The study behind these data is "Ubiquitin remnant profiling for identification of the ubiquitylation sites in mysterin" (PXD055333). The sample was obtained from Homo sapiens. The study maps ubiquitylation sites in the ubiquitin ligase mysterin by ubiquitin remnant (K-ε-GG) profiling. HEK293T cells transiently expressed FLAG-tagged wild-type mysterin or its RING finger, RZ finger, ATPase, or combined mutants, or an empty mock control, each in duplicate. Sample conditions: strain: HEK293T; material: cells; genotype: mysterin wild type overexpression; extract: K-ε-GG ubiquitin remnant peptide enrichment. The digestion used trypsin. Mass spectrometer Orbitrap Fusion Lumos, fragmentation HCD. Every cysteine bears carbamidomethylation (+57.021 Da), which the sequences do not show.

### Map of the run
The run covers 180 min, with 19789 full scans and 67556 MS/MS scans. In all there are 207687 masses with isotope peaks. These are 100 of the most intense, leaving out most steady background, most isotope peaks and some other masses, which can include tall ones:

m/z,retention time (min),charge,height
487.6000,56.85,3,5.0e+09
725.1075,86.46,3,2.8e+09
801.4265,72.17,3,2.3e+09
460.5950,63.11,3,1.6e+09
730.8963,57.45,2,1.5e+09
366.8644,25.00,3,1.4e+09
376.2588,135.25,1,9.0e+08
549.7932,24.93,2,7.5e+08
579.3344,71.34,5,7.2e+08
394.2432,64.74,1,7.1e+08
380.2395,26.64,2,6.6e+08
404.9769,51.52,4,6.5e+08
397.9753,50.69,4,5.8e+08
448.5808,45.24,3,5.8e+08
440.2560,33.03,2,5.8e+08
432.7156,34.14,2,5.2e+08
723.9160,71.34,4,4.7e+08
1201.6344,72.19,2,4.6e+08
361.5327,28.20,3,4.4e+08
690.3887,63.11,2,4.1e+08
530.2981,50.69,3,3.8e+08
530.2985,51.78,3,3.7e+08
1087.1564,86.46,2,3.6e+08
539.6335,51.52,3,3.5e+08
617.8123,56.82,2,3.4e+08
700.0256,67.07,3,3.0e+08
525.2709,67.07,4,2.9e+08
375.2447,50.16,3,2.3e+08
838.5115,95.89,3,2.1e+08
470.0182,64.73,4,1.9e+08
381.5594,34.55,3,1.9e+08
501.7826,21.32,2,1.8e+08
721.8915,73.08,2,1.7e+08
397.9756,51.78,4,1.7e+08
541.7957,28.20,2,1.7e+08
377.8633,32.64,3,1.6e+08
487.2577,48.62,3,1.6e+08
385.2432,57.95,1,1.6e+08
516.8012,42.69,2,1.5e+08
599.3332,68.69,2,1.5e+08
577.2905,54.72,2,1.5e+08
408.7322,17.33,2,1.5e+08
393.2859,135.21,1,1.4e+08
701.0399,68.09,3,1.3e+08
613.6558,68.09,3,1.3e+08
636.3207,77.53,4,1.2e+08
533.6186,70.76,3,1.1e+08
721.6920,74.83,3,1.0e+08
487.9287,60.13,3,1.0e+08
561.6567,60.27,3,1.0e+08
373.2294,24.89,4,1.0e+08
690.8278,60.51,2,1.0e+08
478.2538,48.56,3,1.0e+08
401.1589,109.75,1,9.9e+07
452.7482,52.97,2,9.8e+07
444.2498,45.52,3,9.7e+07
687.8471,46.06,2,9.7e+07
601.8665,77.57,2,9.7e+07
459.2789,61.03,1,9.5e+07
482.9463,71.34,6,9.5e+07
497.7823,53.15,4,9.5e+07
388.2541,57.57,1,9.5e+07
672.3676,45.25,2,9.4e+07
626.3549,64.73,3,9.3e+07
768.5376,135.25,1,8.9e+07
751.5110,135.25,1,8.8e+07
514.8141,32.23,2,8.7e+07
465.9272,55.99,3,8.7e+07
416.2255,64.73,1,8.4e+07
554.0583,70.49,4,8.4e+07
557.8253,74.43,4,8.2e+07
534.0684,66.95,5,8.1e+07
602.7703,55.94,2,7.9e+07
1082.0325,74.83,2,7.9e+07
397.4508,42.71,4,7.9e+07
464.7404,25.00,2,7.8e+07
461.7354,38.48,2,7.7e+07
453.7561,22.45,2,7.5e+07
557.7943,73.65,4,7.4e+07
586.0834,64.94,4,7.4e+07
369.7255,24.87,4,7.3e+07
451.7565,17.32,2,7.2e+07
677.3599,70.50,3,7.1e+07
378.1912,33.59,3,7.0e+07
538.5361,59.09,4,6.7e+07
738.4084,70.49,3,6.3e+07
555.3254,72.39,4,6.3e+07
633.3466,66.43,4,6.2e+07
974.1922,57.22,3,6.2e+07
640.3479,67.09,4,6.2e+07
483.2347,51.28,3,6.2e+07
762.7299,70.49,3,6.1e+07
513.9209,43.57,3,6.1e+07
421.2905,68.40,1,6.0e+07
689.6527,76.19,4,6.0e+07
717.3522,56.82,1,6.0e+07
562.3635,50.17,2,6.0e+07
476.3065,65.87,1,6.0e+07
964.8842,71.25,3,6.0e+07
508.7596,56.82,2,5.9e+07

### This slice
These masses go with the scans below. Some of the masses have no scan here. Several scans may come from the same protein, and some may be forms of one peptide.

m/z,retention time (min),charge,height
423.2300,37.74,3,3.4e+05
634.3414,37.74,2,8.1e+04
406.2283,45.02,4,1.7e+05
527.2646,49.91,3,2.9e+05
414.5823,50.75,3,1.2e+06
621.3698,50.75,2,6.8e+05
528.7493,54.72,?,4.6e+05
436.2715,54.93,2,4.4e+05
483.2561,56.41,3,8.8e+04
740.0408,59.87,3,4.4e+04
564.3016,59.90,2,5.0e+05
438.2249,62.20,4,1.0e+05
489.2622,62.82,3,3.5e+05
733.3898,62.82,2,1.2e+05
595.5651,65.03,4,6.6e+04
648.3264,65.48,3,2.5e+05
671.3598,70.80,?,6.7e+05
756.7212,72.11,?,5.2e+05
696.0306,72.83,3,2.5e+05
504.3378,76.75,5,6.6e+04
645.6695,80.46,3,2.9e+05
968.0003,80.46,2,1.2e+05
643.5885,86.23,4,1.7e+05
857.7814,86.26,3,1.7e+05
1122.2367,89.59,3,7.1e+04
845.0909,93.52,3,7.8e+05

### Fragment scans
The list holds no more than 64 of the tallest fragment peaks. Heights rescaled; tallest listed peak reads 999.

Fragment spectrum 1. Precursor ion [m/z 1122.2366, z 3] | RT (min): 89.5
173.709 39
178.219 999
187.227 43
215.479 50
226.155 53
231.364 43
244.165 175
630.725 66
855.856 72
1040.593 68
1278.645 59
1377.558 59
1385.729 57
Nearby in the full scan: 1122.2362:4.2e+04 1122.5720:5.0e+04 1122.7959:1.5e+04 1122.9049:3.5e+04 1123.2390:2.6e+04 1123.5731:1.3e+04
Interpreted peaks:
y2 +PK	244.17
y9	1040.59
y12 +MDV	1385.73
b11	1278.65
y2-18	226.16
Rank 1: LGLYSK(gg)TSQSVSGEEIDAMDVQQLSQIVPK (confidence 0.60)

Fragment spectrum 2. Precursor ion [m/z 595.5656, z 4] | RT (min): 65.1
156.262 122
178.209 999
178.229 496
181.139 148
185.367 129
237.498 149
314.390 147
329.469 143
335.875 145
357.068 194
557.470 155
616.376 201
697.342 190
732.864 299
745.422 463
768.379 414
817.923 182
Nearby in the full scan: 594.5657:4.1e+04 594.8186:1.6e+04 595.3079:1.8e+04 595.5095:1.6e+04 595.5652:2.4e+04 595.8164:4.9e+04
Interpreted peaks:
y5	616.38
y6 +E	745.42
b10^2	697.34
b11^2 +A	732.86
b12^2 +A	768.38
b13^2 +V	817.92
Rank 1: HRTQK(gg)EIEQEAAVELSQLR (confidence 0.90)

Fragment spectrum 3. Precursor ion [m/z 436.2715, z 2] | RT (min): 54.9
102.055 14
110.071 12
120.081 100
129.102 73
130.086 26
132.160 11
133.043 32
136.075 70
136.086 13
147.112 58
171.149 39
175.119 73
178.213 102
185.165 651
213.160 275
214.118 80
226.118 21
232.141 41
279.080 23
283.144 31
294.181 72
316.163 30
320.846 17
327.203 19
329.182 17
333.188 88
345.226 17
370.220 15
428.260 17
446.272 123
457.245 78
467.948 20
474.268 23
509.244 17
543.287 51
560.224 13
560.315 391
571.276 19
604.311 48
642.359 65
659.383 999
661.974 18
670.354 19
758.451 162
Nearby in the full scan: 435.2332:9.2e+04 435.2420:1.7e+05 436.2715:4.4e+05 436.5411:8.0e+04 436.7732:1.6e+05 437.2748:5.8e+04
Interpreted peaks:
y1 +R	175.12
y2 +G	232.14
y3 +T	333.19
y4 +L	446.27
y5 +N	560.32
y6 +V	659.38
y7 +V	758.45
b2 +IV	213.16
y3-17	316.16
y4-18	428.26
y5-17	543.29
y6-17	642.36
a2	185.17
internal VN	214.12
internal VNL	327.20
internal NLT	329.18
Rank 1: IVVNLTGR (confidence 0.99)

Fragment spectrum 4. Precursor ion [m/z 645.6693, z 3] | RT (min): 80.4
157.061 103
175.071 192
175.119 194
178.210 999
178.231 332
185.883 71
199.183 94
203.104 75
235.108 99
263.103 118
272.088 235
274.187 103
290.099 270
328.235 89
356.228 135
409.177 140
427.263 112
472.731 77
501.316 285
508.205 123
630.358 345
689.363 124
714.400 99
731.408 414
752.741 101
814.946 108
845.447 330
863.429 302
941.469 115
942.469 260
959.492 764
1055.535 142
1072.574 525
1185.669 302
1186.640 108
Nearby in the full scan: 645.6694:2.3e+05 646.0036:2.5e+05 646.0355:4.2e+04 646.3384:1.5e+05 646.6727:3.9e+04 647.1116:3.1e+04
Interpreted peaks:
y1 +R	175.12
y2 +V	274.19
y4 +NL	501.32
y5 +E	630.36
y6 +T	731.41
y7 +N	845.45
y8 +N	959.49
y9 +I	1072.57
y10 +I	1185.67
y11^2 +K(gg)	714.40
b2 +SS	175.07
b3 +D	290.10
b5 +FA	508.21
b7 +K(gg)I	863.43
y8-18	941.47
y8-17	942.47
y9-17	1055.54
y13-17^2	814.95
b2-18	157.06
b3-18	272.09
internal DF-28	235.11
internal DF	263.10
internal K(gg)I-28	328.24
internal K(gg)I	356.23
Rank 1: SSDFAK(gg)IINNTENLVR (confidence 0.99)

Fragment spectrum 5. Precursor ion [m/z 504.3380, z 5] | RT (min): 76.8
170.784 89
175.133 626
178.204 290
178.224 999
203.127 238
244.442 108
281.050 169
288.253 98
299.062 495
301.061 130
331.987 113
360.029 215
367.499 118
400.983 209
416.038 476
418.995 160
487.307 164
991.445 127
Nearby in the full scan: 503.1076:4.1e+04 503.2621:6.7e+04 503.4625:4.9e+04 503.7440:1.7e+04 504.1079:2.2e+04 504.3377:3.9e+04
Interpreted peaks: none
Rank 1: unknown

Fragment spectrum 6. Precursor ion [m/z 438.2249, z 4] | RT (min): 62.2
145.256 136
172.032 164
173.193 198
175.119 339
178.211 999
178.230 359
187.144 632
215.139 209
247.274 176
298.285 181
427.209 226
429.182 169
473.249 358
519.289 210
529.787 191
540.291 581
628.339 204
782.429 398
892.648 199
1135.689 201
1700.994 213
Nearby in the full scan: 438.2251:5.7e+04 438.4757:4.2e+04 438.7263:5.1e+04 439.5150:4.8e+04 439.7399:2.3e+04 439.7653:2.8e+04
Interpreted peaks:
y1 +R	175.12
y3 +HD	427.21
y4 +L	540.29
y5 +K(gg)	782.43
y6^2 +Y	473.25
y7^2 +L	529.79
b2 +TL	215.14
y9-18^2	628.34
a2	187.14
internal LYK(gg)	519.29
Rank 1: TLMMNTLYK(gg)LHDR (confidence 0.99)

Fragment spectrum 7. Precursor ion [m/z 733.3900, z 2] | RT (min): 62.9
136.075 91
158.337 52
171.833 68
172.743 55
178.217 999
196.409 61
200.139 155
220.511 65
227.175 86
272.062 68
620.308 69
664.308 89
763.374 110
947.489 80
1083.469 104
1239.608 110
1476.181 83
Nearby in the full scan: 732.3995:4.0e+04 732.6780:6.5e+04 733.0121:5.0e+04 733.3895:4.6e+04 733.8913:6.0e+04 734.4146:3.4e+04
Interpreted peaks:
y4	664.31
y5 +V	763.37
y7 +AL	947.49
y9 +YE	1239.61
y9^2	620.31
b2 +LL	227.18
immonium Y	136.08
Rank 1: LLYEALVDCK(gg)K (confidence 0.85)

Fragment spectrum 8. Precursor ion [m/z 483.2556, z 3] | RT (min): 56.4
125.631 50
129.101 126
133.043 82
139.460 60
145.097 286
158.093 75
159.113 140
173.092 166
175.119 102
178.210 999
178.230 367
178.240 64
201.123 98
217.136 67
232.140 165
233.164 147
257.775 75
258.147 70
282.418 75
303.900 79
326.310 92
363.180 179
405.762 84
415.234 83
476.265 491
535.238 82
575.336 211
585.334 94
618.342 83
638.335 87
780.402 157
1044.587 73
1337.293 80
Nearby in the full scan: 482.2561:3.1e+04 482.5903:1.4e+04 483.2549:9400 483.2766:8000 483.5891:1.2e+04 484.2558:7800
Interpreted peaks:
y1 +R	175.12
y2 +G	232.14
y3 +M	363.18
y4 +L	476.27
y5 +V	575.34
y8 +INK(gg)	1044.59
y10^2 +CA	638.34
b2 +TA	173.09
y1-17	158.09
a2	145.10
immonium C(cam)	133.04
Rank 1: TACAINK(gg)VLMGR (confidence 0.99)

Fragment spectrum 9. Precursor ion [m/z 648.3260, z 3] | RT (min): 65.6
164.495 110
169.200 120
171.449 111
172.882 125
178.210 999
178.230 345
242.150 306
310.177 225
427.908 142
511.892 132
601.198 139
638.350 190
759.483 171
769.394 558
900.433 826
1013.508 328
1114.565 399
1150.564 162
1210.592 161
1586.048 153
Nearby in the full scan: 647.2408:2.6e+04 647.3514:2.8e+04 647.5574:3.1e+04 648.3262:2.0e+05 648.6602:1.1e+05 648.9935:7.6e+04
Interpreted peaks:
y2 +YK	310.18
y5 +NTL	638.35
y6 +M	769.39
y7 +M	900.43
y8 +L	1013.51
y9 +T	1114.57
b2 +IQ	242.15
Rank 1: IQESEK(gg)TLMMNTLYK (confidence 0.99)

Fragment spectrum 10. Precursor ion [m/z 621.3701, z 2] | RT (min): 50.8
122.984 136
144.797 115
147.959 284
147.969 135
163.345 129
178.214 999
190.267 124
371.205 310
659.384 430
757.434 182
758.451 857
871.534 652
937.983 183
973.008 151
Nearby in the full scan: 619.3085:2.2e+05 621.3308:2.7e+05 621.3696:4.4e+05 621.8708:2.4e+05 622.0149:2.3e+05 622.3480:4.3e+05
Interpreted peaks:
y6	659.38
y7 +V	758.45
y8 +I	871.53
b3 +AGK(gg)	371.21
Rank 1: AGK(gg)IVVNLTGR (confidence 0.90)

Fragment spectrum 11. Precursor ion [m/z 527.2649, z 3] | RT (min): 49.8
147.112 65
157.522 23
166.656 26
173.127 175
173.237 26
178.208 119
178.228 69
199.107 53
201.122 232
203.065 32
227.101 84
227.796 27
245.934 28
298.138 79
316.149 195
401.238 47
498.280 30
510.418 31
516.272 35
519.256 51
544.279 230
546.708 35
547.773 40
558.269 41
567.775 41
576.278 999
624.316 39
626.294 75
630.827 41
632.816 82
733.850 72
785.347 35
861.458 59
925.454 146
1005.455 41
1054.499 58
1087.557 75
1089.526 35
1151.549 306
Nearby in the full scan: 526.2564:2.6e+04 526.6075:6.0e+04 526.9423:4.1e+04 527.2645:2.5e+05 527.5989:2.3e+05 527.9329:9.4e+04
Interpreted peaks:
y1 +K	147.11
y5	626.29
y7 +GK(gg)	925.45
y8 +E	1054.50
y9 +P	1151.55
y9^2	576.28
y10^2 +I	632.82
y12^2 +SD	733.85
b2 +LS	201.12
b3 +D	316.15
y7-64	861.46
y9-64^2	544.28
b3-18	298.14
a2	173.13
internal PE-28	199.11
internal SD	203.07
internal PE	227.10
Rank 1: LSDIPEGK(gg)NM(ox)AFK (confidence 0.99)

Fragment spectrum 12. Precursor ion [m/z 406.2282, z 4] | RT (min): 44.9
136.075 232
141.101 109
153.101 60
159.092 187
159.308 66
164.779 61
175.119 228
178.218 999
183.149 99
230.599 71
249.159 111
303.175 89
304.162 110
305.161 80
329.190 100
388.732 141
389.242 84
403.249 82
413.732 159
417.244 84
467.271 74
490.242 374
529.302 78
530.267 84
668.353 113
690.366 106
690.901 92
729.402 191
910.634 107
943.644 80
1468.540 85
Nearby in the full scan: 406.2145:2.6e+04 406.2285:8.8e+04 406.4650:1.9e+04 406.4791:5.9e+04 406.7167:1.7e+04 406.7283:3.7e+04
Interpreted peaks:
y1 +R	175.12
y2 +E	304.16
y3 +W	490.24
y5 +TV	690.37
b6^2	417.24
immonium W	159.09
Rank 1: K(gg)HSRPIVTVWER (confidence 0.90)

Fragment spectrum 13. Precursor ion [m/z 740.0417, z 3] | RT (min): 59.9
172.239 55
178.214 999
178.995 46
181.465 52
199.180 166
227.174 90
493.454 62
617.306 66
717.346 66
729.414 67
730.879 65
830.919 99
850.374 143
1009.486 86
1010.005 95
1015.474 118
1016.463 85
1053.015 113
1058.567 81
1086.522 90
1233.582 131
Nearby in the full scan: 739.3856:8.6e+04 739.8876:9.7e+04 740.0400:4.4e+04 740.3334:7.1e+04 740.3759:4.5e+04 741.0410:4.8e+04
Interpreted peaks:
y12^2	730.88
y14^2 +LS	830.92
y17^2 +DEI	1009.49
y18^2 +S	1053.02
Rank 1: ISDEILSDTIGEK(gg)KEPSDK (confidence 0.35); alternatively ISDEILSDTIGEKK(gg)EPSDK (confidence 0.15); alternatively ISDEILSDTIGEKKEPSDK(gg) (confidence 0.10)
The fragments leave the site open.

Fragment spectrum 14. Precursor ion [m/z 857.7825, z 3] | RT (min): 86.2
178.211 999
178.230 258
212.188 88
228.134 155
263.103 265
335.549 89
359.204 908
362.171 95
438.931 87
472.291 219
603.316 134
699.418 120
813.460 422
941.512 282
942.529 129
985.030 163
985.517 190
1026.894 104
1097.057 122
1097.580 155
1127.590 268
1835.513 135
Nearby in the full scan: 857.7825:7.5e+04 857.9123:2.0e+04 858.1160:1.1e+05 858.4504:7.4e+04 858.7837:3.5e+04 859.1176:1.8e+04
Interpreted peaks:
y3 +PSR	359.20
y4 +L	472.29
y6 +NL	699.42
y7 +N	813.46
y8 +Q	941.51
y9 +W	1127.59
y14^2	985.03
b2 +FD	263.10
b3 +V	362.17
b5 +QL	603.32
y4-17^2	228.13
Rank 1: FDVQLK(gg)DLEK(gg)WQNNLLPSR (confidence 0.85)

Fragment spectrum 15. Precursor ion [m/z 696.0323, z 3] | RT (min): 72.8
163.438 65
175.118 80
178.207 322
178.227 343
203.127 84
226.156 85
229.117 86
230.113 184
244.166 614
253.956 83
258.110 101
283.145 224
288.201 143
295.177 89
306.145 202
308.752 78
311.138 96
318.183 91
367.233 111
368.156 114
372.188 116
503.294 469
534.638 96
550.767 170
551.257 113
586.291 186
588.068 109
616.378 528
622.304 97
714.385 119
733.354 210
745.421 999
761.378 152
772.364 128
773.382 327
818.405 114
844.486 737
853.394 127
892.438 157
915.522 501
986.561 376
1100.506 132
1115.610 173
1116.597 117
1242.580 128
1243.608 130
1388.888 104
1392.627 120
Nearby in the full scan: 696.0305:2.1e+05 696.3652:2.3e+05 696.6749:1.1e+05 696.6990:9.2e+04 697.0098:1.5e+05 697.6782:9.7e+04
Against scan 2, the neutral mass is about 293.16 Da lighter. Shared peaks include that scan's y5 and y6. Moved by the same mass, divided by the ion's charge: scan 2's b10^2 to 550.77 (b8^2 here), b11^2 to 586.29 (b9^2 here).
Interpreted peaks:
y1 +R	175.12
y2 +L	288.20
y4 +SQ	503.29
y5 +L	616.38
y6 +E	745.42
y7 +V	844.49
y8 +A	915.52
y9 +A	986.56
y10 +E	1115.61
b2 +TQ	230.11
b5 +K(gg)EI	714.39
b8 +EQE	1100.51
b8^2	550.77
b9^2 +A	586.29
b10 +A	1242.58
internal VE	229.12
internal EQ	258.11
internal K(gg)E	372.19
Rank 1: TQK(gg)EIEQEAAVELSQLR (confidence 0.99)

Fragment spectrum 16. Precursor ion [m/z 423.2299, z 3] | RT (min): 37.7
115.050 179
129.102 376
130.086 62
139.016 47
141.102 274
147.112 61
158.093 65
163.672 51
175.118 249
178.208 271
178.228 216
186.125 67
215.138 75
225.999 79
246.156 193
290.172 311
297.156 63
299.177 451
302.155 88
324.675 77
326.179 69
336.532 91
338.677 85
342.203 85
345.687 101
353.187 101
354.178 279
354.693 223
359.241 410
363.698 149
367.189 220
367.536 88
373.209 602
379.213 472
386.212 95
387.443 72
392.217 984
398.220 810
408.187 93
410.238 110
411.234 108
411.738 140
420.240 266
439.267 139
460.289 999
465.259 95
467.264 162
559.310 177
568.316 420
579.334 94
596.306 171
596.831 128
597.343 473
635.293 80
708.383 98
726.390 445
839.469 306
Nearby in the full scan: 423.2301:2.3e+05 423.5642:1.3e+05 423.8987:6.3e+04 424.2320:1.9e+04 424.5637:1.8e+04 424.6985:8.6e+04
Interpreted peaks:
y1 +R	175.12
y2 +A	246.16
y3 +L	359.24
y4 +T	460.29
y5 +H	597.34
y5^2	299.18
y6 +E	726.39
y6^2	363.70
y7 +L	839.47
y7^2	420.24
y1-17	158.09
y5-18	579.33
y5-18^2	290.17
y6-18	708.38
y6-18^2	354.69
y7-18^2	411.23
Rank 1: EGK(gg)LEHTLAR (confidence 0.99)

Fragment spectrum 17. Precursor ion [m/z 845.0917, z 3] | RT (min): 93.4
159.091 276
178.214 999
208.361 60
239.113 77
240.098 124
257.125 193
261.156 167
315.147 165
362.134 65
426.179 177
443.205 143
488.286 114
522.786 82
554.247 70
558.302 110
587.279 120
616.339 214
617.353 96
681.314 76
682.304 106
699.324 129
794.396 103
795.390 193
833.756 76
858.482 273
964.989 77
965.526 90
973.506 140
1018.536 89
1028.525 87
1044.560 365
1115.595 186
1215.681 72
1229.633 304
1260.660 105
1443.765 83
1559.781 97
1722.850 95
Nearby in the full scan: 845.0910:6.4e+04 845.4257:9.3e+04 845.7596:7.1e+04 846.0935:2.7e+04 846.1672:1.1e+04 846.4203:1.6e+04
Interpreted peaks:
y2 +NK	261.16
y4 +NL	488.29
y5 +Q	616.34
y6 +K(gg)	858.48
y7 +W	1044.56
y7^2	522.79
y8 +A	1115.60
y8^2	558.30
y9 +N	1229.63
y11 +TL	1443.77
b2 +QQ	257.13
b3 +W	443.21
b5 +QQ	699.32
b2-18	239.11
b2-17	240.10
b3-17	426.18
b5-18	681.31
b5-17	682.30
b6-18	794.40
b6-17	795.39
internal QW	315.15
immonium W	159.09
Rank 1: QQWQQLYDTLNAWK(gg)QNLNK (confidence 0.99)

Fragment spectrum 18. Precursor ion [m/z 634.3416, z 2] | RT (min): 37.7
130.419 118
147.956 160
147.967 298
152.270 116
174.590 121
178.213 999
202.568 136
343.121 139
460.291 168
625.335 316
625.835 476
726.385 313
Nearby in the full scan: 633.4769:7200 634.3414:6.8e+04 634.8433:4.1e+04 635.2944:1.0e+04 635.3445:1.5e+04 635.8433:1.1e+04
Interpreted peaks:
y4	460.29
y6 +EH	726.39
p-18^2	625.34
p-17^2	625.84
Rank 1: EGK(gg)LEHTLAR (confidence 0.60)

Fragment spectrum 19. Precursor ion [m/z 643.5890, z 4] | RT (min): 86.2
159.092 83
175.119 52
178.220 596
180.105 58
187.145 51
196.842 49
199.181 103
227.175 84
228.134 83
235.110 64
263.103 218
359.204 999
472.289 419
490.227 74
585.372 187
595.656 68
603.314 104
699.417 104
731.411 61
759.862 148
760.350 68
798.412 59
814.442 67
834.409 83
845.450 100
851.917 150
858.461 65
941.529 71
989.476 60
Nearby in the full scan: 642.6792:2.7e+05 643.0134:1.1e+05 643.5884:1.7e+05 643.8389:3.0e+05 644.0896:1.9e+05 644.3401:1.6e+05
The same neutral mass as scan 14, at another charge and at about the same time. Shared peaks include that scan's b2, b5, y3, y4, y6 and y8.
Interpreted peaks:
y1 +R	175.12
y3 +PS	359.20
y3^2	180.11
y4 +L	472.29
y5 +L	585.37
y6 +N	699.42
y8 +QN	941.53
b2 +FD	263.10
b4 +VQ	490.23
b5 +L	603.31
b6 +K(gg)	845.45
y4-17^2	228.13
a2	235.11
internal LL-28	199.18
internal LL	227.18
immonium W	159.09
Rank 1: FDVQLK(gg)DLEK(gg)WQNNLLPSR (confidence 0.85)

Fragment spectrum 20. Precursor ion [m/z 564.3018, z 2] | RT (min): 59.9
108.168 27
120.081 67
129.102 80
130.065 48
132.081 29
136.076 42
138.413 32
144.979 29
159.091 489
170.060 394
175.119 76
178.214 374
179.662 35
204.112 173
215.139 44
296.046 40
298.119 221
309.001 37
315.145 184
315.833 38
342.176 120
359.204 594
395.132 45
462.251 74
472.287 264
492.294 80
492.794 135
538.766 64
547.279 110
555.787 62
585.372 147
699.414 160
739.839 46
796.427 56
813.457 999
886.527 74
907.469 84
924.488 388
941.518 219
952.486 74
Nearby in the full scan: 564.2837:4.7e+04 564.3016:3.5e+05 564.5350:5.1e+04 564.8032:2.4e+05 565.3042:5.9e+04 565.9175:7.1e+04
Relative to scan 14, the neutral mass is about 1443.74 Da lighter. Shared peaks include that scan's y3, y4, y6, y7 and y8.
Interpreted peaks:
y1 +R	175.12
y3 +PS	359.20
y4 +L	472.29
y5 +L	585.37
y6 +N	699.41
y7 +N	813.46
y8 +Q	941.52
b2 +WQ	315.15
y3-17	342.18
y7-17	796.43
y8-17	924.49
y8-18^2	462.25
b2-17	298.12
p-17^2	555.79
immonium W	159.09
Rank 1: WQNNLLPSR (confidence 0.99)

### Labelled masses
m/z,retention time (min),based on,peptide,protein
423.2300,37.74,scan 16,EGK(gg)LEHTLAR,ATP2C1
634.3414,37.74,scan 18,EGK(gg)LEHTLAR (uncertain),"ATP2C1, if the peptide is right"
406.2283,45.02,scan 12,K(gg)HSRPIVTVWER,RPRD1A
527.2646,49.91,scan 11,LSDIPEGK(gg)NM(ox)AFK,UQCRFS1 (or a close relative)
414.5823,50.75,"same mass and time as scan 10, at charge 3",AGK(gg)IVVNLTGR,RPS15A
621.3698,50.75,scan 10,AGK(gg)IVVNLTGR,RPS15A
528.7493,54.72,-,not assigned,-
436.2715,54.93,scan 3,IVVNLTGR,RPS15A
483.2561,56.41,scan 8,TACAINK(gg)VLMGR,FAM98B (or a close relative)
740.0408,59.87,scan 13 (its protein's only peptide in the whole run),ISDEILSDTIGEK(gg)KEPSDK (only a guess),"TMEM184C, if the peptide is right (rests on one peptide)"
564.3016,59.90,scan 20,WQNNLLPSR,RPS15A
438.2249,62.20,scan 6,TLMMNTLYK(gg)LHDR,LEMD3
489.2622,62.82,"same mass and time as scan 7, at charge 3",LLYEALVDCK(gg)K,EIF3M
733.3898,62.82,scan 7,LLYEALVDCK(gg)K,EIF3M
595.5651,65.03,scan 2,HRTQK(gg)EIEQEAAVELSQLR,UQCRFS1
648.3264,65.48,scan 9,IQESEK(gg)TLMMNTLYK,LEMD3
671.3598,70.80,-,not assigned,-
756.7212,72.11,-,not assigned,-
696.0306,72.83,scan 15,TQK(gg)EIEQEAAVELSQLR,UQCRFS1
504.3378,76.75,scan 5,not assigned,-
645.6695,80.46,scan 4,SSDFAK(gg)IINNTENLVR,PSAT1
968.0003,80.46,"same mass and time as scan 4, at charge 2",SSDFAK(gg)IINNTENLVR,PSAT1
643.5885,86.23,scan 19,FDVQLK(gg)DLEK(gg)WQNNLLPSR,RPS15A
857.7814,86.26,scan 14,FDVQLK(gg)DLEK(gg)WQNNLLPSR,RPS15A
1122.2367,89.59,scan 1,LGLYSK(gg)TSQSVSGEEIDAMDVQQLSQIVPK (uncertain),"ATP2C1, if the peptide is right"
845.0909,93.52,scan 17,QQWQQLYDTLNAWK(gg)QNLNK,EIF3M

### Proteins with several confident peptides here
- Scans 2, 11 and 15: 3 peptides of Cytochrome b-c1 complex subunit Rieske, mitochondrial (UQCRFS1, P47985). These scans cover residues 156-168 and 178-196 of its 274 residues. 1 of the peptides could also come from a close relative.
- Scans 3, 10, 14, 19 and 20: 4 peptides of Small ribosomal subunit protein uS8 (RPS15A, P62244). These scans cover residues 58-68 and 79-97 of its 130 residues.
- Scans 6 and 9: 2 peptides of Inner nuclear membrane protein Man1 (LEMD3, Q9Y2U8). These scans cover residues 519-537 of its 911 residues.
- Scans 7 and 17: 2 peptides of Eukaryotic translation initiation factor 3 subunit M (EIF3M, Q7L2H7). These scans cover residues 167-177 and 345-363 of its 374 residues.